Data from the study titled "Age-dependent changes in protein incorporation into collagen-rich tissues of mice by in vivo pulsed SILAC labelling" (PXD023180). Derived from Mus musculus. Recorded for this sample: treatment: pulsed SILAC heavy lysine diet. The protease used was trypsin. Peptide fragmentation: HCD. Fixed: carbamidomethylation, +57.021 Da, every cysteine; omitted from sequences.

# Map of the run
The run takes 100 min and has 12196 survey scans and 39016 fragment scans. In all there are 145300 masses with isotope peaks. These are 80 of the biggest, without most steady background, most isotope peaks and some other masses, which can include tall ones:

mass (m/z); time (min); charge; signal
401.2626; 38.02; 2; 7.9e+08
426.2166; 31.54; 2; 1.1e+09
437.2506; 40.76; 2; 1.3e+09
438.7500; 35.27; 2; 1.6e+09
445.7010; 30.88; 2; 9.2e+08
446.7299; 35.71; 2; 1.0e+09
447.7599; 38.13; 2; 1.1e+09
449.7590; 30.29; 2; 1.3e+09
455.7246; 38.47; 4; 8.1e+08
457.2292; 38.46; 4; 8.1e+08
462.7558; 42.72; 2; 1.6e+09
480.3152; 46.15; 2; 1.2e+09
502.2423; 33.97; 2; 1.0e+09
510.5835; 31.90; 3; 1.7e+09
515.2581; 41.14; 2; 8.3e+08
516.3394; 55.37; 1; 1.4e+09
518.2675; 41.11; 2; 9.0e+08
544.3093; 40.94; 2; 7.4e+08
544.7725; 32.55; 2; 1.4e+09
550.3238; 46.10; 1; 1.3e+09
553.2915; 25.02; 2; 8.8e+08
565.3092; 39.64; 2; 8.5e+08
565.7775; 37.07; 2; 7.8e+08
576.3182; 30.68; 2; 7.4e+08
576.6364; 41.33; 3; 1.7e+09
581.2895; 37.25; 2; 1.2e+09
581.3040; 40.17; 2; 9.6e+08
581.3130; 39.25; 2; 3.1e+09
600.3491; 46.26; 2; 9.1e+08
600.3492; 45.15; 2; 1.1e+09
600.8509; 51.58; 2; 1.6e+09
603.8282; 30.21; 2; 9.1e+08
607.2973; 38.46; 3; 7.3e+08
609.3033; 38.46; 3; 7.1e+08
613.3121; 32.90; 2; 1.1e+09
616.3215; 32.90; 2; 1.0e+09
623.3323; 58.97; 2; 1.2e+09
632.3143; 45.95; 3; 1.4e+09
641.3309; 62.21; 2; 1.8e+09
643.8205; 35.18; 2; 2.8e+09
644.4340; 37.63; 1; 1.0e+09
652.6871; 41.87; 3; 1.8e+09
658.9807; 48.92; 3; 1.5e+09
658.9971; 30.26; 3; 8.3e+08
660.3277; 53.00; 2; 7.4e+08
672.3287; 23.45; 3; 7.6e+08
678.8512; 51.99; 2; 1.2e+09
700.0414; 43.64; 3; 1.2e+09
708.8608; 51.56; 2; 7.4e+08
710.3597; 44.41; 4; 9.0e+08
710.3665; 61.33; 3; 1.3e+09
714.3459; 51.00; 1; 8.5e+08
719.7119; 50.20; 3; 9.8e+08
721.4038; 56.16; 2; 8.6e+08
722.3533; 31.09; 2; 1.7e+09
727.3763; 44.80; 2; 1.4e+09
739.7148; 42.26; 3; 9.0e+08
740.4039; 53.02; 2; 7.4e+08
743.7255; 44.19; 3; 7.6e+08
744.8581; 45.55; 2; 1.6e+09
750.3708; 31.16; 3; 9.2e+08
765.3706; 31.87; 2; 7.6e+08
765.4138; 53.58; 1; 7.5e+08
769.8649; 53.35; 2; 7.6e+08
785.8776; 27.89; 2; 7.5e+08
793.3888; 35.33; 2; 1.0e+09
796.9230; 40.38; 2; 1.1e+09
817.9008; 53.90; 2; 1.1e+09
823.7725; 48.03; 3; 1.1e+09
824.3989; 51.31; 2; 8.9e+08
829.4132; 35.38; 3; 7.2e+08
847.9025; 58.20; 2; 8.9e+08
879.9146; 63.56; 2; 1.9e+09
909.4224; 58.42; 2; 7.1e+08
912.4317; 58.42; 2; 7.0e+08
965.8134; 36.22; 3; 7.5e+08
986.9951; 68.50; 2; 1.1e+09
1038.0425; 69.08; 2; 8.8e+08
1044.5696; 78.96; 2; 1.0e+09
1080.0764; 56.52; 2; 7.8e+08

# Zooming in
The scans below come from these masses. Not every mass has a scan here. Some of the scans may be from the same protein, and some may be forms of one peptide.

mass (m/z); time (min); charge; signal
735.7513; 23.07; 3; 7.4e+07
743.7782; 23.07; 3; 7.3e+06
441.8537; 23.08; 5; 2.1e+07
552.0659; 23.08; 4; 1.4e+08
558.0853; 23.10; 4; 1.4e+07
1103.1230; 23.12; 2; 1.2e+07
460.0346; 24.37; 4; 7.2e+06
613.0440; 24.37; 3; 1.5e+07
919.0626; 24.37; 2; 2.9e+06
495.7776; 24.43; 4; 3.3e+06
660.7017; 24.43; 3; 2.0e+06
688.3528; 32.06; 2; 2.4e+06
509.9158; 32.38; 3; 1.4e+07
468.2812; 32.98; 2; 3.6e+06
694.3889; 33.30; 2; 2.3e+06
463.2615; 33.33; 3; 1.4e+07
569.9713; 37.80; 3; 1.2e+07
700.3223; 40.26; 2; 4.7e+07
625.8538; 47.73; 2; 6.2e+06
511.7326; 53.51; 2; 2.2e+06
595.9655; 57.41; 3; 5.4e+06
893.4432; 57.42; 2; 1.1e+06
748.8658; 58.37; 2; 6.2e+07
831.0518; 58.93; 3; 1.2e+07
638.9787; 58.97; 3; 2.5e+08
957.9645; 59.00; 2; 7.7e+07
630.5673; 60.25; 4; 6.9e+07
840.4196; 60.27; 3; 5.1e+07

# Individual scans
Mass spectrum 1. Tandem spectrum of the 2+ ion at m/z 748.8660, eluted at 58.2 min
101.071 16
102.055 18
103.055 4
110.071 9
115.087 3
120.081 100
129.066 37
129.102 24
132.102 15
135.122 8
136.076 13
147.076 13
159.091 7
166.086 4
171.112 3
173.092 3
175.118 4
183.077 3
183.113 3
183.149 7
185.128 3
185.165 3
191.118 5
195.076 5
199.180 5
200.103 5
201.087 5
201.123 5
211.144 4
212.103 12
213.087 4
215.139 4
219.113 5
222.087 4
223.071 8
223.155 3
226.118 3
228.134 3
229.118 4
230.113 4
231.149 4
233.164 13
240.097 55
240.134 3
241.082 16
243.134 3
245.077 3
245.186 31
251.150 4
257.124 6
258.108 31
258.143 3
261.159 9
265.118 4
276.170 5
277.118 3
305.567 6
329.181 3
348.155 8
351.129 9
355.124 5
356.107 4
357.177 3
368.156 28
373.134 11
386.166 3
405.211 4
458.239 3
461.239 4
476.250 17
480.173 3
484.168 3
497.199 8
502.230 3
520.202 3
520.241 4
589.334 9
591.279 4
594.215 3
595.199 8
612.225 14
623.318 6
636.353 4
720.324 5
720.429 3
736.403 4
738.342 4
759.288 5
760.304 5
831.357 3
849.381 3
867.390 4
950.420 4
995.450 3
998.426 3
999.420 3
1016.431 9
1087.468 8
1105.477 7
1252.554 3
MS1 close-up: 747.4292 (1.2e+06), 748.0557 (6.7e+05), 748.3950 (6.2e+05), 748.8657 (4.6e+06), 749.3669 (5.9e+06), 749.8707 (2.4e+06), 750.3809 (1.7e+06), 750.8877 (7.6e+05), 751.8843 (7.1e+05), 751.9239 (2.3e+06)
Identified fragments: 132.102 [y1 +L], 245.186 [y2 +L], 720.429 [y6], 258.108 [b2 +EQ], 386.166 [b3 +Q], 1105.477 [b9], 1252.554 [b10 +F], 240.097 [b2-H2O], 241.082 [b2-NH3], 368.156 [b3-H2O], 497.199 [b4-H2O], 612.225 [b5-H2O], 759.288 [b6-H2O], 1016.431 [b8-H2O], 1087.468 [b9-H2O], 102.055 [a1], 230.113 [a2], 173.092 [internal-EA-CO], 183.077 [internal-EA-H2O], 191.118 [internal-AF-CO], 201.087 [internal-EA], 219.113 [internal-AF], 233.164 [internal-FL-CO], 240.134 [internal-KE-H2O], 245.077 [internal-ED], 257.124 [internal-QQ], 258.143 [internal-KE], 261.159 [internal-FL], 276.170 [internal-FK], 329.181 [internal-KEA], 348.155 [internal-EAF], 355.124 [internal-QED-H2O], 373.134 [internal-QED], 405.211 [internal-FKE], 461.239 [internal-EAFL], 476.250 [internal-FKEA], 520.202 [internal-QEDF], 520.241 [internal-EDFK], 101.071 [imm Q], 120.081 [imm F]
Candidate: EQQEDFKEAFLL - firm
Source protein: Myosin light chain 1/3, skeletal muscle isoform (Myl1, P05977)

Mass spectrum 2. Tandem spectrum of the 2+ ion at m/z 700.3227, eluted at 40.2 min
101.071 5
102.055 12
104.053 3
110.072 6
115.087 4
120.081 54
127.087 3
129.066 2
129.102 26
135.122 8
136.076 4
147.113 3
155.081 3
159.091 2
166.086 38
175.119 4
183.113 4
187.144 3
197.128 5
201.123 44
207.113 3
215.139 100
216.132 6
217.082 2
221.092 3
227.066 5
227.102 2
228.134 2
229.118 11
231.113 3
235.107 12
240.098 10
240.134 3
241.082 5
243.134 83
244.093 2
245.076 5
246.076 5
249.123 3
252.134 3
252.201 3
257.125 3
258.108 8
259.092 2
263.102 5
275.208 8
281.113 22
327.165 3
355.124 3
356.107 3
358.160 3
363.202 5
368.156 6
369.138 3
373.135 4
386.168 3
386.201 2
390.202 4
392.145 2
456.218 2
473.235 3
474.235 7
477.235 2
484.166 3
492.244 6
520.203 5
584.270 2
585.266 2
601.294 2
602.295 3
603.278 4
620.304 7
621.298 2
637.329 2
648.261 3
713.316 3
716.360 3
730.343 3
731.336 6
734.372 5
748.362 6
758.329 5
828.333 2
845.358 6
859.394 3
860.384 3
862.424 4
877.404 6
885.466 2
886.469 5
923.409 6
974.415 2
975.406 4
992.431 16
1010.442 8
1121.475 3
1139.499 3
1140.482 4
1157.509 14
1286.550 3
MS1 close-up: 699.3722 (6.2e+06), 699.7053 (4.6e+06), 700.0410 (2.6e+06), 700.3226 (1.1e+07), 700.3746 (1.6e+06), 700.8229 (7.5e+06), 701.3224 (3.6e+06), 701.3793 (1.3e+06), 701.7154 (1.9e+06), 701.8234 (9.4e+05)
Identified fragments: 166.086 [y1 +F], 281.113 [y2 +D], 923.409 [y7], 1010.442 [y8 +S], 1157.509 [y9 +F], 1286.550 [y10 +E], 243.134 [b2 +IE], 390.202 [b3 +F], 477.235 [b4 +S], 734.372 [b6 +KE], 862.424 [b7 +Q], 263.102 [y2-H2O], 392.145 [y3-H2O], 520.203 [y4-H2O], 648.261 [y5-H2O], 992.431 [y8-H2O], 1139.499 [y9-H2O], 1140.482 [y9-NH3], 716.360 [b6-H2O], 215.139 [a2], 207.113 [internal-FS-CO], 216.132 [internal-SK], 217.082 [internal-ED-CO], 227.066 [internal-ED-H2O], 235.107 [internal-FS], 240.098 [internal-EQ-H2O], 245.076 [internal-ED], 257.125 [internal-QQ], 258.108 [internal-EQ], 355.124 [internal-QED-H2O], 363.202 [internal-FSK], 368.156 [internal-EQQ-H2O], 373.135 [internal-QED], 386.168 [internal-EQQ], 386.201 [internal-KEQ], 473.235 [internal-SKEQ], 492.244 [internal-EFSK], 101.071 [imm Q], 102.055 [imm E], 120.081 [imm F]
Candidate: IEFSKEQQEDF - firm
Source protein: Myosin light chain 1/3, skeletal muscle isoform (Myl1, P05977)

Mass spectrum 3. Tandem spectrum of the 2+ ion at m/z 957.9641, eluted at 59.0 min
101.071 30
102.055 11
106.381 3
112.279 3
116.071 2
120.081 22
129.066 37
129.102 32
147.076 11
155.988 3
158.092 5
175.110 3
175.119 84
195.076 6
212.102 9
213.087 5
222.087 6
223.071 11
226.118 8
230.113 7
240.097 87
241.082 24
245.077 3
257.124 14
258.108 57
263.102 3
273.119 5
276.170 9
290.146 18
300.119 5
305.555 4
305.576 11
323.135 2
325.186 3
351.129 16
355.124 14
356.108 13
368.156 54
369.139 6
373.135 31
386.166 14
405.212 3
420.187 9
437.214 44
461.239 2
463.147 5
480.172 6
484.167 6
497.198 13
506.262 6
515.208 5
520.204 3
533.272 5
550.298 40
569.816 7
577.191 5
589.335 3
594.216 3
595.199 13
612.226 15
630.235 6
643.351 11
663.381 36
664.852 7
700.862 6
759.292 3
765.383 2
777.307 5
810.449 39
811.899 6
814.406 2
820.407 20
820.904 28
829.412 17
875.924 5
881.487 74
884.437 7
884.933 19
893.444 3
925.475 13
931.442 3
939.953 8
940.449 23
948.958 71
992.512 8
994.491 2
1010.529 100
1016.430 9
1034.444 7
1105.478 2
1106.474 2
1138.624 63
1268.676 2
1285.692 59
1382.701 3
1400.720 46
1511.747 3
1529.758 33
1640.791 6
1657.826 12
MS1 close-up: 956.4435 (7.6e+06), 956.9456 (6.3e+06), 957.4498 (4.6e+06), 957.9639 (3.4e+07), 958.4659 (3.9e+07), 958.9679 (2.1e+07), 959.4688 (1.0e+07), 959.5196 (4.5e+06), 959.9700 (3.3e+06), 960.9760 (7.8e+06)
Relative to scan 1, the neutral mass is about 418.20 Da heavier. The peaks in common include scan 1's b2, b3 and b9. Shifted by that mass: that scan's y1 to 550.298 (y4 here), y2 to 663.381 (y5 here), y6 to 1138.624 (y9 here).
Identified fragments: 175.119 [y1 +R], 290.146 [y2 +D], 437.214 [y3 +F], 550.298 [y4 +L], 663.381 [y5 +L], 810.449 [y6 +F], 881.487 [y7 +A], 1010.529 [y8 +E], 1138.624 [y9 +K], 569.816 [y9++], 1285.692 [y10 +F], 643.351 [y10++], 1400.720 [y11 +D], 700.862 [y11++], 1529.758 [y12 +E], 765.383 [y12++], 1657.826 [y13 +Q], 829.412 [y13++], 893.444 [y14++ +Q], 258.108 [b2 +EQ], 386.166 [b3 +Q], 515.208 [b4 +E], 630.235 [b5 +D], 777.307 [b6 +F], 1034.444 [b8 +KE], 1105.478 [b9 +A], 158.092 [y1-NH3], 273.119 [y2-NH3], 420.187 [y3-NH3], 533.272 [y4-NH3], 992.512 [y8-H2O], 1268.676 [y10-NH3], 1382.701 [y11-H2O], 1511.747 [y12-H2O], 1640.791 [y13-NH3], 820.407 [y13-H2O++], 820.904 [y13-NH3++], 884.437 [y14-H2O++], 884.933 [y14-NH3++], 240.097 [b2-H2O], 241.082 [b2-NH3], 368.156 [b3-H2O], 369.139 [b3-NH3], 497.198 [b4-H2O], 612.226 [b5-H2O], 759.292 [b6-H2O], 1016.430 [b8-H2O], 102.055 [a1], 230.113 [a2], 948.958 [prec-H2O++], 245.077 [internal-ED], 257.124 [internal-QQ], 263.102 [internal-DF], 276.170 [internal-FK], 355.124 [internal-QED-H2O], 373.135 [internal-QED], 405.212 [internal-FKE], 461.239 [internal-EAFL], 520.204 [internal-QEDF], 101.071 [imm Q], 120.081 [imm F], 1106.474 [b9 M+1]
Candidate: EQQEDFKEAFLLFDR - firm
Source protein: Myosin light chain 1/3, skeletal muscle isoform (Myl1, P05977)

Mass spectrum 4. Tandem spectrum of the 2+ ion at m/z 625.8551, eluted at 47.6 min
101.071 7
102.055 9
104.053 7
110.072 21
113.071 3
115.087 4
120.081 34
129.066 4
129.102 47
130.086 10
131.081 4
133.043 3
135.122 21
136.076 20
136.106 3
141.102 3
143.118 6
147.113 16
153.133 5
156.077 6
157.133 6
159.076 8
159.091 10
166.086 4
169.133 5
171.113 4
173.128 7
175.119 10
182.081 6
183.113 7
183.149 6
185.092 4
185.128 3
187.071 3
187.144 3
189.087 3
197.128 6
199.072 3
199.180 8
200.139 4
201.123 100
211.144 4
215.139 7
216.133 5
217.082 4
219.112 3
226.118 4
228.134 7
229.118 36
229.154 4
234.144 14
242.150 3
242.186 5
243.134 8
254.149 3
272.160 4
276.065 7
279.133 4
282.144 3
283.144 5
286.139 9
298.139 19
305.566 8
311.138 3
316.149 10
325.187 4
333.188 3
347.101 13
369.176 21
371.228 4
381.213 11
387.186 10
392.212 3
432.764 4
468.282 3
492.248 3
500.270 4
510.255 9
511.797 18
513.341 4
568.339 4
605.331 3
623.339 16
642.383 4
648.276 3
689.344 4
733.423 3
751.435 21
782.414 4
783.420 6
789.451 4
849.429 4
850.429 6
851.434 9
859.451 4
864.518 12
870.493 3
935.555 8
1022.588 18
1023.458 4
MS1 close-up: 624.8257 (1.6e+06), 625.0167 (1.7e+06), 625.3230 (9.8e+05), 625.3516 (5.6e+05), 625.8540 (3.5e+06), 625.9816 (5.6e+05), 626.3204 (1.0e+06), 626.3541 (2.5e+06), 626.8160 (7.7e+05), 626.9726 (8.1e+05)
Identified fragments: 147.113 [y1 +K], 234.144 [y2 +S], 381.213 [y3 +F], 510.255 [y4 +E], 623.339 [y5 +I], 751.435 [y6 +K], 864.518 [y7 +I], 432.764 [y7++], 935.555 [y8 +A], 468.282 [y8++], 1022.588 [y9 +S], 511.797 [y9++], 568.339 [y10++ +L], 229.118 [b2 +DL], 316.149 [b3 +S], 387.186 [b4 +A], 500.270 [b5 +I], 371.228 [b7++ +KI], 870.493 [b8 +E], 129.102 [y1-H2O], 130.086 [y1-NH3], 216.133 [y2-H2O], 492.248 [y4-H2O], 605.331 [y5-H2O], 733.423 [y6-H2O], 298.139 [b3-H2O], 369.176 [b4-H2O], 201.123 [a2], 131.081 [internal-SA-CO], 157.133 [internal-AI-CO], 159.076 [internal-SA], 185.128 [internal-AI], 215.139 [internal-IE-CO], 242.186 [internal-IK], 243.134 [internal-IE], 254.149 [internal-LSA-H2O], 272.160 [internal-LSA], 102.055 [imm E], 120.081 [imm F]
Candidate: DLSAIKIEFSK - firm
Source protein: Myosin light chain 1/3, skeletal muscle isoform (Myl1, P05977)

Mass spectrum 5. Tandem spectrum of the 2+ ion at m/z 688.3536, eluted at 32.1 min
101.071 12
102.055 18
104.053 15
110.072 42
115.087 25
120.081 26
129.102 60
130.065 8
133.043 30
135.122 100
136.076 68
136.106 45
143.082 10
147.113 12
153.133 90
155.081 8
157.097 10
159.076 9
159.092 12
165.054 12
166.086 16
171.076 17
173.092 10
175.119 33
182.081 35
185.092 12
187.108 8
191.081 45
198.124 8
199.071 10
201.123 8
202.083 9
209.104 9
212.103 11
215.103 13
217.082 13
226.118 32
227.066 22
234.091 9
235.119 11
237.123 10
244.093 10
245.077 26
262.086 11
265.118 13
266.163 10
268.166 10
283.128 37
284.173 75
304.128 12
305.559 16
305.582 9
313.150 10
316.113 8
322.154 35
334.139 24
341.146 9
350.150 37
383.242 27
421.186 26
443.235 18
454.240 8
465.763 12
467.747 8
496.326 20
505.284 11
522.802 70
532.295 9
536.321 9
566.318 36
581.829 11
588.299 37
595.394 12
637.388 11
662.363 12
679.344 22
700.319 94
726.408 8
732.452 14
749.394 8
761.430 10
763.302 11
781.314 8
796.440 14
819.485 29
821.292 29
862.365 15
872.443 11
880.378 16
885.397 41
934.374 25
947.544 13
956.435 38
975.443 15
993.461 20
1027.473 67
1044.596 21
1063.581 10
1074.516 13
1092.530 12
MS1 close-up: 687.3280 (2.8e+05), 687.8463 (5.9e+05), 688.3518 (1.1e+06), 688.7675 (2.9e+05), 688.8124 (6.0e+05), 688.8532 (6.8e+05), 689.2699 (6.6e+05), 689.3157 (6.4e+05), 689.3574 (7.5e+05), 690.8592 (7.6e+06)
Identified fragments: 153.133 [y1 +K(+6)], 284.173 [y2 +M], 383.242 [y3 +V], 496.326 [y4 +L], 595.394 [y5 +V], 732.452 [y6 +H], 819.485 [y7 +S], 947.544 [y8 +Q], 1044.596 [y9 +P], 522.802 [y9++], 566.318 [y10++ +S], 245.077 [b2 +ED], 781.314 [b7], 880.378 [b8 +V], 993.461 [b9 +L], 1092.530 [b10 +V], 135.122 [y1-H2O], 136.106 [y1-NH3], 266.163 [y2-H2O], 465.763 [y8-NH3++], 227.066 [b2-H2O], 763.302 [b7-H2O], 862.365 [b8-H2O], 1074.516 [b10-H2O], 102.055 [a1], 217.082 [a2], 679.344 [prec-H2O++], 313.150 [internal-SPQ], 662.363 [internal-PQSHVL], 101.071 [imm Q], 104.053 [imm M], 110.072 [imm H]
Candidate: EDSPQSHVLVMK(+6) - firm
Source protein: Sodium/potassium-transporting ATPase subunit alpha-2 (Atp1a2, Q6PIE5)

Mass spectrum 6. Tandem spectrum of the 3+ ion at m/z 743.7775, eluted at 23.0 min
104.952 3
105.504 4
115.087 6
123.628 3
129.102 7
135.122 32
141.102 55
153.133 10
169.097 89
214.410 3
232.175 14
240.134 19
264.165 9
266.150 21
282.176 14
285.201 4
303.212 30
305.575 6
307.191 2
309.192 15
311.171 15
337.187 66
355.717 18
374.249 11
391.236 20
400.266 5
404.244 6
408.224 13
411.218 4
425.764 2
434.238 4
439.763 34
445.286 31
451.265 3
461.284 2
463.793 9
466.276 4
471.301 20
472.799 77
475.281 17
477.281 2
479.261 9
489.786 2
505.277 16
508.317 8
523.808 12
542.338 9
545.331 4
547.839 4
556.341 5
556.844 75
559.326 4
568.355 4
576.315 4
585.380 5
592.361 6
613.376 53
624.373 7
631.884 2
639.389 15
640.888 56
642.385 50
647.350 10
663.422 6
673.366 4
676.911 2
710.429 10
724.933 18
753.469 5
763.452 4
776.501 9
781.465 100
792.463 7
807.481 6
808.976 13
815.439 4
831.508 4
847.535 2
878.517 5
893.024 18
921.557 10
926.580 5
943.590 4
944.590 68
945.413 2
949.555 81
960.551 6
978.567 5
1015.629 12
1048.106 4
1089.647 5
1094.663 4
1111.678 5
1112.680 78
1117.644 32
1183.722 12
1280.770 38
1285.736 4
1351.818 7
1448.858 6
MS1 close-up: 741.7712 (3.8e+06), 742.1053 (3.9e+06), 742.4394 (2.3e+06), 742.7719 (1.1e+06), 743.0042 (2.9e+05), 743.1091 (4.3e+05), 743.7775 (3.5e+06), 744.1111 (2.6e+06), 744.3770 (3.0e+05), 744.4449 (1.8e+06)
Identified fragments: 153.133 [y1 +K(+6)], 282.176 [y2 +E], 411.218 [y3 +E], 545.331 [y4 +K(+6)], 642.385 [y5 +P], 776.501 [y6 +K(+6)], 847.535 [y7 +A], 944.590 [y8 +P], 472.799 [y8++], 1015.629 [y9 +A], 508.317 [y9++], 1112.680 [y10 +P], 556.844 [y10++], 1183.722 [y11 +A], 592.361 [y11++], 1280.770 [y12 +P], 640.888 [y12++], 1351.818 [y13 +A], 1448.858 [y14 +P], 724.933 [y14++], 808.976 [y16++ +PA], 893.024 [y18++ +PA], 1048.106 [y22++], 232.175 [b2 +K(+6)P], 303.212 [b3 +A], 374.249 [b4 +A], 445.286 [b5 +A], 542.338 [b6 +P], 613.376 [b7 +A], 307.191 [b7++], 710.429 [b8 +P], 355.717 [b8++], 781.465 [b9 +A], 391.236 [b9++], 878.517 [b10 +P], 439.763 [b10++], 949.555 [b11 +A], 475.281 [b11++], 523.808 [b12++ +P], 1117.644 [b13 +A], 559.326 [b13++], 1285.736 [b15 +PA], 135.122 [y1-H2O], 264.165 [y2-H2O], 624.373 [y5-H2O], 926.580 [y8-H2O], 463.793 [y8-H2O++], 1094.663 [y10-H2O], 547.839 [y10-H2O++], 631.884 [y12-H2O++], 285.201 [b3-H2O], 763.452 [b9-H2O], 466.276 [b11-H2O++], 585.380 [a7], 753.469 [a9], 921.557 [a11], 1089.647 [a13], 141.102 [internal-PA-CO], 169.097 [internal-PA], 240.134 [internal-PAA], 266.150 [internal-PAP], 311.171 [internal-PAAA], 337.187 [internal-APAP], 400.266 [internal-PAK(+6)P], 408.224 [internal-PAAAP], 434.238 [internal-PAPAP], 471.301 [internal-PAPAK(+6)], 479.261 [internal-PAAAPA], 505.277 [internal-PAPAPA], 568.355 [internal-PAPAK(+6)P], 663.422 [internal-PAK(+6)PK(+6)E]
Candidate: K(+6)PAAAPAPAPAPAPAPAK(+6)PK(+6)EEK(+6) - firm
Source protein: Myosin light chain 1/3, skeletal muscle isoform (Myl1, P05977)

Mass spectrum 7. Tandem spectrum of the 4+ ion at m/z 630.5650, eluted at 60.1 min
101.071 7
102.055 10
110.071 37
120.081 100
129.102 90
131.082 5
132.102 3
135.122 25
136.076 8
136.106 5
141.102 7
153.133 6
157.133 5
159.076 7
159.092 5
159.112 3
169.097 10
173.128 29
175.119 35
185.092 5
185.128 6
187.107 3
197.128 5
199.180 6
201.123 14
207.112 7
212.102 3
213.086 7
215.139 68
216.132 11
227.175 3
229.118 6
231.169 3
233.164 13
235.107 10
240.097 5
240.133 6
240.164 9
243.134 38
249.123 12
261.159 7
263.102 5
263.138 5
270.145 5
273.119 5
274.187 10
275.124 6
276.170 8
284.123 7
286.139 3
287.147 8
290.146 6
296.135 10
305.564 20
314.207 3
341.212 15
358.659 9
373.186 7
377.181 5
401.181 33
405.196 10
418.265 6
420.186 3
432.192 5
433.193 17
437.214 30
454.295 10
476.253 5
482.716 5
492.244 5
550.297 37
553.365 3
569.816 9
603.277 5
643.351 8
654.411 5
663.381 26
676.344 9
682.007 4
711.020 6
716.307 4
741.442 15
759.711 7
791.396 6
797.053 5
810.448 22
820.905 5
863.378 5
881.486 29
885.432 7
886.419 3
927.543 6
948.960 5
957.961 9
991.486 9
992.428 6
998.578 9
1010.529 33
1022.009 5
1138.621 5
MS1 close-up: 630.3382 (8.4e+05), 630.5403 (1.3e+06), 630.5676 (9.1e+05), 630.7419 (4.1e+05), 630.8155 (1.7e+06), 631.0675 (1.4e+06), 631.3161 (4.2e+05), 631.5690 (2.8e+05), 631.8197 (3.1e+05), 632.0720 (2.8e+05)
Compared with scan 3, the neutral mass is about 604.32 Da heavier. Recurring here: scan 3's y4, y5, y6, y7, y8, y9, y9++ and y10++.
Identified fragments: 175.119 [y1 +R], 290.146 [y2 +D], 437.214 [y3 +F], 550.297 [y4 +L], 663.381 [y5 +L], 810.448 [y6 +F], 881.486 [y7 +A], 1010.529 [y8 +E], 1138.621 [y9 +K], 569.816 [y9++], 643.351 [y10++ +F], 957.961 [y15++], 1022.009 [y16++ +K], 759.711 [y18+++ +FS], 243.134 [b2 +IE], 273.119 [y2-NH3], 420.186 [y3-NH3], 820.905 [y13-NH3++], 948.960 [y15-H2O++], 215.139 [a2], 492.244 [internal-EFSK], 101.071 [imm Q], 102.055 [imm E], 120.081 [imm F]
Candidate: IEFSKEQQEDFKEAFLLFDR - firm
Source protein: Myosin light chain 1/3, skeletal muscle isoform (Myl1, P05977)

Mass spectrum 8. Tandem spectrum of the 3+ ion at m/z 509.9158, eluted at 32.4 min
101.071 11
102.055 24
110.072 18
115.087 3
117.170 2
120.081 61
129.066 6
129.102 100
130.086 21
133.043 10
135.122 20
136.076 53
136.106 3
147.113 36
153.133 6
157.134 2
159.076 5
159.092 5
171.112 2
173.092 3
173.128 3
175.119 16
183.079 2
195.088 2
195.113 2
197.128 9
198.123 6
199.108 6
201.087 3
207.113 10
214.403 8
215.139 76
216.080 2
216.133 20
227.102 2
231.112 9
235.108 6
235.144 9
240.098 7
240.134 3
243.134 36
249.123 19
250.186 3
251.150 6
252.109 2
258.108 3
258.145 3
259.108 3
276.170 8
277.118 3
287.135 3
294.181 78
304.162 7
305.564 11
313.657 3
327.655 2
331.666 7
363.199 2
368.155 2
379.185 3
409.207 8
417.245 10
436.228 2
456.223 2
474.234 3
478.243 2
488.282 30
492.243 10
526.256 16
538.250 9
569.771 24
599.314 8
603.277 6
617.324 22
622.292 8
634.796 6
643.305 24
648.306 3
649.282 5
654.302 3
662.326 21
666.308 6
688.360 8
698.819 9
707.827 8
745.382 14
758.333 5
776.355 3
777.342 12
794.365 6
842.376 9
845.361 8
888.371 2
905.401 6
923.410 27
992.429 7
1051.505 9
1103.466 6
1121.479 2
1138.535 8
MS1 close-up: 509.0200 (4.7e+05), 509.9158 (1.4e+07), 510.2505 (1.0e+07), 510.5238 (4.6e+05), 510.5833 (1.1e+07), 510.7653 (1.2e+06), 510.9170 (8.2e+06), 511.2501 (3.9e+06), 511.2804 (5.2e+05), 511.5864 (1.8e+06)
Compared with scan 2, the neutral mass is about 128.09 Da heavier. Recurring here: that scan's b2. Shifted by that mass: that scan's y1 to 294.181 (y2 here), y2 to 409.207 (y3 here), y7 to 1051.505 (y8 here), y8 to 1138.535 (y9 here).
Identified fragments: 147.113 [y1 +K], 294.181 [y2 +F], 409.207 [y3 +D], 538.250 [y4 +E], 666.308 [y5 +Q], 794.365 [y6 +Q], 923.410 [y7 +E], 1051.505 [y8 +K], 526.256 [y8++], 1138.535 [y9 +S], 569.771 [y9++], 643.305 [y10++ +F], 707.827 [y11++ +E], 243.134 [b2 +IE], 129.102 [y1-H2O], 130.086 [y1-NH3], 276.170 [y2-H2O], 649.282 [y5-NH3], 776.355 [y6-H2O], 777.342 [y6-NH3], 905.401 [y7-H2O], 634.796 [y10-NH3++], 698.819 [y11-H2O++], 215.139 [a2], 198.123 [internal-SK-H2O], 207.113 [internal-FS-CO], 216.133 [internal-SK], 235.108 [internal-FS], 240.098 [internal-EQ-H2O], 240.134 [internal-KE-H2O], 249.123 [internal-EF-CO], 258.108 [internal-EQ], 258.145 [internal-KE], 259.108 [internal-EF-H2O], 277.118 [internal-EF], 492.243 [internal-EFSK], 101.071 [imm Q], 102.055 [imm E], 120.081 [imm F]
Candidate: IEFSKEQQEDFK - firm
Source protein: Myosin light chain 1/3, skeletal muscle isoform (Myl1, P05977)
Apparently also in the isolation window: IGGHGAEYGAEALER [z=3] - 171.112 [b2], 175.119 [y1], 304.162 [y2], 417.245 [y3], 488.282 [y4], 617.324 [y5], 622.292 [b7], 688.360 [y6], 745.382 [y7], 842.376 [b9]

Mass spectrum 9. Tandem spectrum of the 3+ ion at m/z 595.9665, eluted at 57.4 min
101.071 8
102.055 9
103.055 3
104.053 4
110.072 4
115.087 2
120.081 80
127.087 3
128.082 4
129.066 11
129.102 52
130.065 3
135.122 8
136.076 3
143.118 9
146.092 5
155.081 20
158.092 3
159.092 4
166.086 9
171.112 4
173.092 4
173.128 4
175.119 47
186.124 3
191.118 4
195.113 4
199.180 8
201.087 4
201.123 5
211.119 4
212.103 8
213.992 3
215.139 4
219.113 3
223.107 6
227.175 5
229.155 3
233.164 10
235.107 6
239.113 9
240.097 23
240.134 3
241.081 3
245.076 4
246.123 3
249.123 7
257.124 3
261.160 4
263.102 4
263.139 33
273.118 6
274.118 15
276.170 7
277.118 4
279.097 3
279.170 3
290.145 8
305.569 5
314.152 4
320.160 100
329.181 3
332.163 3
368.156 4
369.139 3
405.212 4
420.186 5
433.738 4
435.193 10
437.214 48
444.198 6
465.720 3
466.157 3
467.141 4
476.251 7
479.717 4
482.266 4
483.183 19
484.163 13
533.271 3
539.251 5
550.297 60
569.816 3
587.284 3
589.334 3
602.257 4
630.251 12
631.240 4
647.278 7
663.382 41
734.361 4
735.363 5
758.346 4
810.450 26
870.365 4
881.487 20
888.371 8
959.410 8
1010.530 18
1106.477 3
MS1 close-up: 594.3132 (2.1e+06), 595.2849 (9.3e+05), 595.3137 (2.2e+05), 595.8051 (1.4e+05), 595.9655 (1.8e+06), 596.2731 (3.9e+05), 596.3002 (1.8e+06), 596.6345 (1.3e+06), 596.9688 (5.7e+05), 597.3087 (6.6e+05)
Relative to scan 3, this peptide measures about 129.04 Da lighter. Recurring here: scan 3's y2, y3, y4, y5, y6, y7, y8 and y9++. Shifted by that mass: that scan's b3 to 257.124 (b2 here).
Identified fragments: 175.119 [y1 +R], 290.145 [y2 +D], 437.214 [y3 +F], 219.113 [y3++], 550.297 [y4 +L], 663.382 [y5 +L], 810.450 [y6 +F], 881.487 [y7 +A], 1010.530 [y8 +E], 569.816 [y9++ +K], 257.124 [b2 +QQ], 158.092 [y1-NH3], 273.118 [y2-NH3], 420.186 [y3-NH3], 533.271 [y4-NH3], 239.113 [b2-H2O], 240.097 [b2-NH3], 368.156 [b3-H2O], 369.139 [b3-NH3], 483.183 [b4-H2O], 484.163 [b4-NH3], 630.251 [b5-H2O], 631.240 [b5-NH3], 758.346 [b6-H2O], 888.371 [b7-NH3], 444.198 [b7-H2O++], 959.410 [b8-NH3], 479.717 [b8-H2O++], 1106.477 [b9-NH3], 101.071 [a1], 173.092 [internal-EA-CO], 199.180 [internal-LL-CO], 201.087 [internal-EA], 227.175 [internal-LL], 233.164 [internal-FL-CO], 235.107 [internal-DF-CO], 245.076 [internal-ED], 261.160 [internal-FL], 263.102 [internal-DF], 276.170 [internal-FK], 329.181 [internal-KEA], 405.212 [internal-FKE], 476.251 [internal-FKEA], 102.055 [imm E], 120.081 [imm F]
Candidate: QQEDFKEAFLLFDR - firm
Source protein: Myosin light chain 1/3, skeletal muscle isoform (Myl1, P05977)

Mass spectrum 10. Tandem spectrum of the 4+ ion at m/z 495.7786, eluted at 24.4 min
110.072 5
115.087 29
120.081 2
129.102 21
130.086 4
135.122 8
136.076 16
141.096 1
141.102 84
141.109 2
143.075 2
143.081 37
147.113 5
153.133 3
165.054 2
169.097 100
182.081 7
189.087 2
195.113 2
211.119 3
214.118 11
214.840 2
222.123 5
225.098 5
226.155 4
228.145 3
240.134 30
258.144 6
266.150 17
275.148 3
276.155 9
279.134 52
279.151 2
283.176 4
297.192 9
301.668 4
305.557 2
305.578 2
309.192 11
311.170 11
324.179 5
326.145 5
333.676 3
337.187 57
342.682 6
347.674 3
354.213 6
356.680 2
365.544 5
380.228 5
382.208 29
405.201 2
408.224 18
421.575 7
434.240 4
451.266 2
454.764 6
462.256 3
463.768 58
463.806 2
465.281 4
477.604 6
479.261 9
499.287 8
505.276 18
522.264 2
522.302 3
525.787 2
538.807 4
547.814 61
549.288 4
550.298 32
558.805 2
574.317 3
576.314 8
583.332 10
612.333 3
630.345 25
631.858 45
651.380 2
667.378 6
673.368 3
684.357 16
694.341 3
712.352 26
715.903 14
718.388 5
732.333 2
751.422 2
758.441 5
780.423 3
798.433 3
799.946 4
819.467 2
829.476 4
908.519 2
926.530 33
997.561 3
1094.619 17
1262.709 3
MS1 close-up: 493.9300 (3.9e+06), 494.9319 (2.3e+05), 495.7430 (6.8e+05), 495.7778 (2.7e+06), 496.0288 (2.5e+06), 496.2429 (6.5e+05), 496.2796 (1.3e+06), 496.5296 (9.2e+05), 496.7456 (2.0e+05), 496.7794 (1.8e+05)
Identified fragments: 147.113 [y1 +K], 276.155 [y2 +E], 405.201 [y3 +E], 630.345 [y5 +PK], 758.441 [y6 +K], 829.476 [y7 +A], 926.530 [y8 +P], 463.768 [y8++], 997.561 [y9 +A], 499.287 [y9++], 1094.619 [y10 +P], 547.814 [y10++], 365.544 [y10+++], 583.332 [y11++ +A], 1262.709 [y12 +P], 631.858 [y12++], 421.575 [y12+++], 667.378 [y13++ +A], 715.903 [y14++ +P], 477.604 [y14+++], 751.422 [y15++ +A], 799.946 [y16++ +P], 143.081 [b2 +AA], 214.118 [b3 +A], 311.170 [b4 +P], 382.208 [b5 +A], 479.261 [b6 +P], 550.298 [b7 +A], 718.388 [b9 +PA], 129.102 [y1-H2O], 130.086 [y1-NH3], 258.144 [y2-H2O], 612.333 [y5-H2O], 908.519 [y8-H2O], 454.764 [y8-H2O++], 538.807 [y10-H2O++], 115.087 [a2], 283.176 [a4], 354.213 [a5], 451.266 [a6], 522.302 [a7], 141.102 [internal-AP-CO], 169.097 [internal-AP], 226.155 [internal-KP], 240.134 [internal-AAP], 266.150 [internal-PAP], 297.192 [internal-PAK], 337.187 [internal-APAP], 434.240 [internal-PAPAP], 465.281 [internal-PAPAK], 505.276 [internal-PAPAPA], 651.380 [internal-PAKPKE]
Candidate: AAAPAPAPAPAPAPAKPKEEK - firm
Source protein: Myosin light chain 1/3, skeletal muscle isoform (Myl1, P05977)

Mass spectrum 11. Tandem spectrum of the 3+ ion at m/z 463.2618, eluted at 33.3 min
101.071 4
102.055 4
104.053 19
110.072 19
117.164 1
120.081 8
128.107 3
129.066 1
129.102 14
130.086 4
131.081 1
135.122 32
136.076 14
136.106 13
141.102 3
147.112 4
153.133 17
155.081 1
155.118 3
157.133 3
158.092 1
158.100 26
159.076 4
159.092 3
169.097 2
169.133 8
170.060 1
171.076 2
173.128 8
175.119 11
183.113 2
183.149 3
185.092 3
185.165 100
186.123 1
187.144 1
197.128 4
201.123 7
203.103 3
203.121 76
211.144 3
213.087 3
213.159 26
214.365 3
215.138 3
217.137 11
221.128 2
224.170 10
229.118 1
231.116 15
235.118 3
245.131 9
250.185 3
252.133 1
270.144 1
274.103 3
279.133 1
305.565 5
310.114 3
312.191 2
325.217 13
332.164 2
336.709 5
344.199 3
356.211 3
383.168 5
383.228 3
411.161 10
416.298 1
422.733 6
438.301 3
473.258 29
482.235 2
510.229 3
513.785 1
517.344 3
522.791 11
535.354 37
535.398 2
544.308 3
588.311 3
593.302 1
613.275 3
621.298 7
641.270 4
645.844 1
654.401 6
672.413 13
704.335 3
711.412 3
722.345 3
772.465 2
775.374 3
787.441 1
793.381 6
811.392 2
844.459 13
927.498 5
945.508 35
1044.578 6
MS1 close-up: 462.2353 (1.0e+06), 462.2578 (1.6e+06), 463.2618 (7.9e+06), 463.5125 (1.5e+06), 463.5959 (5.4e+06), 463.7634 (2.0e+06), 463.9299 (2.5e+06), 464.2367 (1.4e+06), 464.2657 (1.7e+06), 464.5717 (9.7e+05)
Identified fragments: 153.133 [y1 +K(+6)], 224.170 [y2 +A], 325.217 [y3 +T], 438.301 [y4 +I], 535.354 [y5 +P], 672.413 [y6 +H], 336.709 [y6++], 787.441 [y7 +D], 844.459 [y8 +G], 422.733 [y8++], 945.508 [y9 +T], 473.258 [y9++], 1044.578 [y10 +V], 522.791 [y10++], 588.311 [y11++ +M], 213.159 [b2 +VI], 344.199 [b3 +M], 135.122 [y1-H2O], 136.106 [y1-NH3], 211.144 [y4-NH3++], 517.344 [y5-H2O], 654.401 [y6-H2O], 927.498 [y9-H2O], 513.785 [y10-H2O++], 185.165 [a2], 131.081 [internal-TG-CO], 159.076 [internal-TG], 173.128 [internal-VT-CO], 183.113 [internal-VT-H2O], 187.144 [internal-IT-CO], 197.128 [internal-IT-H2O], 201.123 [internal-VT], 203.121 [internal-MV-CO], 215.138 [internal-IT], 217.137 [internal-IM-CO], 231.116 [internal-MV], 235.118 [internal-HP], 245.131 [internal-IM], 274.103 [internal-TGD], 310.114 [internal-GDH], 312.191 [internal-PIT], 332.164 [internal-MVT], 383.228 [internal-PITA], 411.161 [internal-TGDH], 104.053 [imm M], 110.072 [imm H]
Candidate: VIMVTGDHPITAK(+6) - firm
Source protein: Sodium/potassium-transporting ATPase subunit alpha-2 (Atp1a2, Q6PIE5) (or a close relative)

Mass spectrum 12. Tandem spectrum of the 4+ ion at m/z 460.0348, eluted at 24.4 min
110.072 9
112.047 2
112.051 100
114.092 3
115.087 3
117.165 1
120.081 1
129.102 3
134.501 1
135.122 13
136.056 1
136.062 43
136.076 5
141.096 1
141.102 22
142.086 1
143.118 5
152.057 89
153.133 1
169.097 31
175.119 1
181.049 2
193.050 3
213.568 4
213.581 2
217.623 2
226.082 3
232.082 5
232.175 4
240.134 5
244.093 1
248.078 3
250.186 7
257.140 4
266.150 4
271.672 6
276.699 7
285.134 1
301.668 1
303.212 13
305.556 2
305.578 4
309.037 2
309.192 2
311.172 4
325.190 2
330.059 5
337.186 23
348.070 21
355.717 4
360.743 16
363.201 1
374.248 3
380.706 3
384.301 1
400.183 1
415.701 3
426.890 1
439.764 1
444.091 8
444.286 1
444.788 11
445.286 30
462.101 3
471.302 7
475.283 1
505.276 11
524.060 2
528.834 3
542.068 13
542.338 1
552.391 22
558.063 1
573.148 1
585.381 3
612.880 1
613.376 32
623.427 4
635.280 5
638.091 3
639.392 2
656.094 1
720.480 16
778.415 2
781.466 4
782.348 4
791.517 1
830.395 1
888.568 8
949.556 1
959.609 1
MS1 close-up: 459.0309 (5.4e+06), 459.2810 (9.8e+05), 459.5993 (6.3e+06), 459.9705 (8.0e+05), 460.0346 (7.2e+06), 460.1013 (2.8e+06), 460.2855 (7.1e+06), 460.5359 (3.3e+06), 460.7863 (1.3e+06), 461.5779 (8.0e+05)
Relative to scan 6, the neutral mass is about 392.20 Da lighter. Shared peaks include scan 6's b6, b7, b8++, b9, b10++, b11, b11++ and y1. Shifted by that mass, divided by the ion's charge: that scan's y5 to 250.186 (y2 here), y6 to 384.301 (y3 here), y8 to 552.391 (y5 here), y8++ to 276.699 (y5++ here), y9 to 623.427 (y6 here).
Identified fragments: 153.133 [y1 +K(+6)], 250.186 [y2 +P], 384.301 [y3 +K(+6)], 552.391 [y5 +PA], 276.699 [y5++], 623.427 [y6 +A], 720.480 [y7 +P], 360.743 [y7++], 791.517 [y8 +A], 888.568 [y9 +P], 444.788 [y9++], 959.609 [y10 +A], 528.834 [y11++ +P], 612.880 [y13++ +PA], 232.175 [b2 +K(+6)P], 303.212 [b3 +A], 374.248 [b4 +A], 445.286 [b5 +A], 542.338 [b6 +P], 271.672 [b6++], 613.376 [b7 +A], 355.717 [b8++ +P], 781.466 [b9 +A], 439.764 [b10++ +P], 949.556 [b11 +A], 475.283 [b11++], 135.122 [y1-H2O], 585.381 [a7], 240.134 [internal-PAA], 266.150 [internal-PAP], 311.172 [internal-PAAA], 337.186 [internal-APAP], 471.302 [internal-PAPAK(+6)], 505.276 [internal-PAPAPA]
Candidate: K(+6)PAAAPAPAPAPAPAPAK(+6)PK(+6) - firm
Source protein: Myosin light chain 1/3, skeletal muscle isoform (Myl1, P05977)

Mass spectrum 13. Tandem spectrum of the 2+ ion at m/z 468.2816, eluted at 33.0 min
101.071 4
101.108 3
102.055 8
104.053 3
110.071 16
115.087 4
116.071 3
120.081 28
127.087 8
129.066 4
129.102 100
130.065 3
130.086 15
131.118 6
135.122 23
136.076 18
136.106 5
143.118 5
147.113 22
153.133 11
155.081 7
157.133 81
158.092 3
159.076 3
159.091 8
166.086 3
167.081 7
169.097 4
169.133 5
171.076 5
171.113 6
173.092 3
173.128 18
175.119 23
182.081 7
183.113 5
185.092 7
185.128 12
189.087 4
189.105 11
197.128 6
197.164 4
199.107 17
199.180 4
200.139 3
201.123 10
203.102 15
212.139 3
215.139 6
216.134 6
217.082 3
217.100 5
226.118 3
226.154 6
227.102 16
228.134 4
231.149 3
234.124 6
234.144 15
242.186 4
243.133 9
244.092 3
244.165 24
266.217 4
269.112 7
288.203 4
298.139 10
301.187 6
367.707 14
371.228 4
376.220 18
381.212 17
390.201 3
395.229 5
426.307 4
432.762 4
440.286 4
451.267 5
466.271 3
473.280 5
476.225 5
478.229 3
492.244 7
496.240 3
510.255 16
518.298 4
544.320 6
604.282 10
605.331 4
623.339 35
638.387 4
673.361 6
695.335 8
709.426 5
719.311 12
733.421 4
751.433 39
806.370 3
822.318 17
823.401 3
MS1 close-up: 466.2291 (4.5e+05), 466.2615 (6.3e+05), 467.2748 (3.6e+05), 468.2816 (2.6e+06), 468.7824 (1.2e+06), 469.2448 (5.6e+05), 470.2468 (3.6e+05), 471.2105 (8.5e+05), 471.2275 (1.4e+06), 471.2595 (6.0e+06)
Against scan 4, this peptide measures about 315.15 Da lighter. The peaks in common include scan 4's y1, y2, y3, y4, y5, y6 and y7++. Moved by the same mass: scan 4's b5 to 185.128 (b2 here).
Identified fragments: 147.113 [y1 +K], 234.144 [y2 +S], 381.212 [y3 +F], 510.255 [y4 +E], 623.339 [y5 +I], 751.433 [y6 +K], 376.220 [y6++], 432.762 [y7++ +I], 185.128 [b2 +AI], 426.307 [b4 +KI], 395.229 [b7++ +EFS], 129.102 [y1-H2O], 130.086 [y1-NH3], 216.134 [y2-H2O], 492.244 [y4-H2O], 605.331 [y5-H2O], 733.421 [y6-H2O], 367.707 [y6-NH3++], 157.133 [a2], 371.228 [internal-KIE], 390.201 [internal-IEF], 518.298 [internal-KIEF], 101.108 [imm K], 102.055 [imm E], 120.081 [imm F]
Candidate: AIKIEFSK - firm
Source protein: Myosin light chain 1/3, skeletal muscle isoform (Myl1, P05977)

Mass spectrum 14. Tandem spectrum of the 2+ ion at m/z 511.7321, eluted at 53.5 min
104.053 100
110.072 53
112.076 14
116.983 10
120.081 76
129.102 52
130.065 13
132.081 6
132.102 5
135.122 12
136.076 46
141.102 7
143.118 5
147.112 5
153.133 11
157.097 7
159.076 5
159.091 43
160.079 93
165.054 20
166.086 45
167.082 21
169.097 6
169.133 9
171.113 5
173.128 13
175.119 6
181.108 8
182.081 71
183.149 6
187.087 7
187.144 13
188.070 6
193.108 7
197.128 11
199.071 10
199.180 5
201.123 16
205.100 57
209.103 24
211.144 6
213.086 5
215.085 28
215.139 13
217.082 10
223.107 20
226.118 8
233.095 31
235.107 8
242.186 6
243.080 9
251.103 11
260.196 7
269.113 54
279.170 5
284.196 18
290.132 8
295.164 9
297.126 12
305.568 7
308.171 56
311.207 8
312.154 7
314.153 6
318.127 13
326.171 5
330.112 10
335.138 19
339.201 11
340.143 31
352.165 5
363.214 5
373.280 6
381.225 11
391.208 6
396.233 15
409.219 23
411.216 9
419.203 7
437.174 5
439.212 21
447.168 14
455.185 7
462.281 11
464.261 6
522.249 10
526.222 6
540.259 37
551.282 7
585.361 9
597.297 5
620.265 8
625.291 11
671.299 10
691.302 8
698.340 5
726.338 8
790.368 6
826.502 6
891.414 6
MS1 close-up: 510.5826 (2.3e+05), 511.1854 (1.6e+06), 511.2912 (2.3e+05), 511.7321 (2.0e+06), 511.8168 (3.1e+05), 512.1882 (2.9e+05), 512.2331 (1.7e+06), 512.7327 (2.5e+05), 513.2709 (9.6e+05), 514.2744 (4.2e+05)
Identified fragments: 166.086 [y1 +F], 352.165 [y2 +W], 620.265 [y4 +HM], 691.302 [y5 +A], 790.368 [y6 +V], 891.414 [y7 +T], 233.095 [b2 +MT], 540.259 [b5 +VAH], 671.299 [b6 +M], 215.085 [b2-H2O], 314.153 [b3-H2O], 522.249 [b5-H2O], 205.100 [a2], 308.171 [internal-VAH], 340.143 [internal-AHM], 409.219 [internal-TVAH], 439.212 [internal-VAHM], 455.185 [internal-HMW], 526.222 [internal-AHMW], 104.053 [imm M], 110.072 [imm H], 120.081 [imm F], 159.091 [imm W]
Candidate: MTVAHMWF - firm
Source protein: Sodium/potassium-transporting ATPase subunit alpha-2 (Atp1a2, Q6PIE5) (or a close relative)

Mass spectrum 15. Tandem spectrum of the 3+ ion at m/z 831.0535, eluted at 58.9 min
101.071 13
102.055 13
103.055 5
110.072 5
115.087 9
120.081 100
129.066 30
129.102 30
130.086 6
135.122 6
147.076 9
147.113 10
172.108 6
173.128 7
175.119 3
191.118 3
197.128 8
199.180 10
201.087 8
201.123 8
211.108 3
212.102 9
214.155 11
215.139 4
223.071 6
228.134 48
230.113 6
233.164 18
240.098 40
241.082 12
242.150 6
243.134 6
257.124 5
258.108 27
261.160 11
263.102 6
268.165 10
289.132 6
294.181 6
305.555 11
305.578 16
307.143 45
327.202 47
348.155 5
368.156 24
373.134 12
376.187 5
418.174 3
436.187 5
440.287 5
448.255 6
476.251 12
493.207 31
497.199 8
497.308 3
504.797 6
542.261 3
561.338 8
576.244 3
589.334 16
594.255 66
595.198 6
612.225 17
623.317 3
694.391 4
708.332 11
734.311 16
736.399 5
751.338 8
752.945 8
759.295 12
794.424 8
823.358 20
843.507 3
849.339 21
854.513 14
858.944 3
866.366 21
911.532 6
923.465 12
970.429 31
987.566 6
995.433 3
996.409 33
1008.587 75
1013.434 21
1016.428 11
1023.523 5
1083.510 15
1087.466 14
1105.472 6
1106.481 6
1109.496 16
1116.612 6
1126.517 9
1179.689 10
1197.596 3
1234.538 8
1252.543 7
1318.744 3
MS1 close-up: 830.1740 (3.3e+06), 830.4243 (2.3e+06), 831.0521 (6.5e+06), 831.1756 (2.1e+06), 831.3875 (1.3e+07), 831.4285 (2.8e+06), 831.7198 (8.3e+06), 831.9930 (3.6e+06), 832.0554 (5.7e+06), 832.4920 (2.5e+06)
Compared with scan 3, this peptide measures about 576.23 Da heavier. Shared peaks include that scan's b2 and b9. Moved by the same mass: that scan's y1 to 751.338 (y6 here), y2 to 866.366 (y7 here), y3 to 1013.434 (y8 here), y4 to 1126.517 (y9 here).
Identified fragments: 147.113 [y1 +K], 307.143 [y2 +C], 436.187 [y3 +E], 493.207 [y4 +G], 594.255 [y5 +T], 751.338 [y6 +R(cit)], 866.366 [y7 +D], 1013.434 [y8 +F], 1126.517 [y9 +L], 258.108 [b2 +EQ], 1105.472 [b9], 1252.543 [b10 +F], 129.102 [y1-H2O], 130.086 [y1-NH3], 289.132 [y2-H2O], 418.174 [y3-H2O], 576.244 [y5-H2O], 734.311 [y6-NH3], 849.339 [y7-NH3], 995.433 [y8-H2O], 996.409 [y8-NH3], 1109.496 [y9-NH3], 240.098 [b2-H2O], 241.082 [b2-NH3], 368.156 [b3-H2O], 497.199 [b4-H2O], 612.225 [b5-H2O], 759.295 [b6-H2O], 1016.428 [b8-H2O], 1087.466 [b9-H2O], 1234.538 [b10-H2O], 102.055 [a1], 230.113 [a2], 201.087 [internal-EA], 233.164 [internal-FL-CO], 257.124 [internal-QQ], 261.160 [internal-FL], 263.102 [internal-DF], 348.155 [internal-EAF], 373.134 [internal-QED], 376.187 [internal-LFD], 476.251 [internal-FKEA], 101.071 [imm Q], 120.081 [imm F], 1106.481 [b9 M+1]
Candidate: EQQEDFKEAFLLFDR(cit)TGECK - good
Source protein: Myosin light chain 1/3, skeletal muscle isoform (Myl1, P05977)

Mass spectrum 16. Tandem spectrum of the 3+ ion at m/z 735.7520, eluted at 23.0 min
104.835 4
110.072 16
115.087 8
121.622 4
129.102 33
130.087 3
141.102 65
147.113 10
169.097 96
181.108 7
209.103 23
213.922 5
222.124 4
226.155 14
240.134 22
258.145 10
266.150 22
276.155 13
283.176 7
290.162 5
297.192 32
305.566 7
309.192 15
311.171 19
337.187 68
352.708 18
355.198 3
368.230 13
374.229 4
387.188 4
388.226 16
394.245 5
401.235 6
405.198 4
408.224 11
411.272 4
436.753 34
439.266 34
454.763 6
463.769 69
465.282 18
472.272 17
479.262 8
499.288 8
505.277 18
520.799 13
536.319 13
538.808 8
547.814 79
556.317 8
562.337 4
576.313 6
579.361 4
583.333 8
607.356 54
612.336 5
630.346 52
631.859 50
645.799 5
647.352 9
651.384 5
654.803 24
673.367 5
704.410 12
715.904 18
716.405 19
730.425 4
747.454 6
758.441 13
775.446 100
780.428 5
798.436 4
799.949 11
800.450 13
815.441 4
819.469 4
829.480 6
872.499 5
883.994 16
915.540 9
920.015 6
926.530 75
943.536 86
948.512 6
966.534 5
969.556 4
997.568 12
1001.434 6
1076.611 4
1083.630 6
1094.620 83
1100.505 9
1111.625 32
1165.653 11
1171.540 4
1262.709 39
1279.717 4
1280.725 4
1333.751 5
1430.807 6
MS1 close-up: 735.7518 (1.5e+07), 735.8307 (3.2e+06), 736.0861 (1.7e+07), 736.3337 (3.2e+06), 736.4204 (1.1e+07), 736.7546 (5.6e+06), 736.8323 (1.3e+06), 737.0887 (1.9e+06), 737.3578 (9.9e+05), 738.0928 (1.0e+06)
Against scan 10, this peptide measures about 225.15 Da heavier. Shared peaks include scan 10's y9++, y10, y10++, y11++, y12, y12++, y14++ and y16++. Shifted by that mass: scan 10's b2 to 368.230 (b4 here), b3 to 439.266 (b5 here), b4 to 536.319 (b6 here), b5 to 607.356 (b7 here), b6 to 704.410 (b8 here).
Identified fragments: 147.113 [y1 +K], 276.155 [y2 +E], 405.198 [y3 +E], 630.346 [y5 +PK], 758.441 [y6 +K], 829.480 [y7 +A], 926.530 [y8 +P], 463.769 [y8++], 997.568 [y9 +A], 499.288 [y9++], 1094.620 [y10 +P], 547.814 [y10++], 1165.653 [y11 +A], 583.333 [y11++], 1262.709 [y12 +P], 631.859 [y12++], 1333.751 [y13 +A], 1430.807 [y14 +P], 715.904 [y14++], 799.949 [y16++ +PA], 883.994 [y18++ +PA], 226.155 [b2 +KP], 297.192 [b3 +A], 368.230 [b4 +A], 439.266 [b5 +A], 536.319 [b6 +P], 607.356 [b7 +A], 704.410 [b8 +P], 352.708 [b8++], 775.446 [b9 +A], 388.226 [b9++], 872.499 [b10 +P], 436.753 [b10++], 943.536 [b11 +A], 472.272 [b11++], 520.799 [b12++ +P], 1111.625 [b13 +A], 556.317 [b13++], 1279.717 [b15 +PA], 129.102 [y1-H2O], 130.087 [y1-NH3], 258.145 [y2-H2O], 387.188 [y3-H2O], 612.336 [y5-H2O], 454.763 [y8-H2O++], 1076.611 [y10-H2O], 538.808 [y10-H2O++], 411.272 [a5], 579.361 [a7], 747.454 [a9], 915.540 [a11], 1083.630 [a13], 141.102 [internal-PA-CO], 169.097 [internal-PA], 240.134 [internal-PAA], 266.150 [internal-PAP], 311.171 [internal-PAAA], 337.187 [internal-APAP], 355.198 [internal-PKE], 394.245 [internal-PAKP], 408.224 [internal-PAAAP], 465.282 [internal-PAPAK], 479.262 [internal-PAAAPA], 505.277 [internal-PAPAPA], 562.337 [internal-PAPAKP], 651.384 [internal-PAKPKE], 716.405 [y14++ M+1], 800.450 [y16++ M+1], 1280.725 [b15 M+1]
Candidate: KPAAAPAPAPAPAPAPAKPKEEK - firm
Source protein: Myosin light chain 1/3, skeletal muscle isoform (Myl1, P05977)

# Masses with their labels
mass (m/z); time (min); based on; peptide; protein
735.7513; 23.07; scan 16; KPAAAPAPAPAPAPAPAKPKEEK; Myl1
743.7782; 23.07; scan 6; K(+6)PAAAPAPAPAPAPAPAK(+6)PK(+6)EEK(+6); Myl1
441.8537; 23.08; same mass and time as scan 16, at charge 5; KPAAAPAPAPAPAPAPAKPKEEK; Myl1
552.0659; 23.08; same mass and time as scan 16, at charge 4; KPAAAPAPAPAPAPAPAKPKEEK; Myl1
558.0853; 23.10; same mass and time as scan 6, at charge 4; K(+6)PAAAPAPAPAPAPAPAK(+6)PK(+6)EEK(+6); Myl1
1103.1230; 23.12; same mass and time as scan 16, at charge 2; KPAAAPAPAPAPAPAPAKPKEEK; Myl1
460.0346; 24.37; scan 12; K(+6)PAAAPAPAPAPAPAPAK(+6)PK(+6); Myl1
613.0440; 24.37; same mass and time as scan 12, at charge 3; K(+6)PAAAPAPAPAPAPAPAK(+6)PK(+6); Myl1
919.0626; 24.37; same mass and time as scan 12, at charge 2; K(+6)PAAAPAPAPAPAPAPAK(+6)PK(+6); Myl1
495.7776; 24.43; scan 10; AAAPAPAPAPAPAPAKPKEEK; Myl1
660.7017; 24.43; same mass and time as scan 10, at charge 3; AAAPAPAPAPAPAPAKPKEEK; Myl1
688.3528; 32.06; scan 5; EDSPQSHVLVMK(+6); Atp1a2
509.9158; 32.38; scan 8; IEFSKEQQEDFK; Myl1
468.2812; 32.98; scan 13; AIKIEFSK; Myl1
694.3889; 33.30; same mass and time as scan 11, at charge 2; VIMVTGDHPITAK(+6); Atp1a2 (or a close relative)
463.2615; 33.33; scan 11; VIMVTGDHPITAK(+6); Atp1a2 (or a close relative)
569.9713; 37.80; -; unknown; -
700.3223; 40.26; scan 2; IEFSKEQQEDF; Myl1
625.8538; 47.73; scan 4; DLSAIKIEFSK; Myl1
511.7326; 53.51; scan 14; MTVAHMWF; Atp1a2 (or a close relative)
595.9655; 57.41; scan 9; QQEDFKEAFLLFDR; Myl1
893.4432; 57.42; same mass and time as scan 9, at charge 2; QQEDFKEAFLLFDR; Myl1
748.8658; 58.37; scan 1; EQQEDFKEAFLL; Myl1
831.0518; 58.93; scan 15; EQQEDFKEAFLLFDR(cit)TGECK; Myl1
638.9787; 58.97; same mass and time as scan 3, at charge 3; EQQEDFKEAFLLFDR; Myl1
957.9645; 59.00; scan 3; EQQEDFKEAFLLFDR; Myl1
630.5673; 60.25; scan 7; IEFSKEQQEDFKEAFLLFDR; Myl1
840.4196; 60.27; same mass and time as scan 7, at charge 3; IEFSKEQQEDFKEAFLLFDR; Myl1

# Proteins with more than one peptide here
- Scans 1, 2, 3, 4, 6, 7, 8, 9, 10, 12, 13, 15 and 16: 12 peptides of Myosin light chain 1/3, skeletal muscle isoform (Myl1, P05977). These scans cover residues 9-31 and 33-63 of its 188 residues.
- Scans 5, 11 and 14: 3 peptides of Sodium/potassium-transporting ATPase subunit alpha-2 (Atp1a2, Q6PIE5). These scans cover residues 384-391, 494-505 and 610-622 of its 1020 residues. 2 of the peptides could also come from a close relative.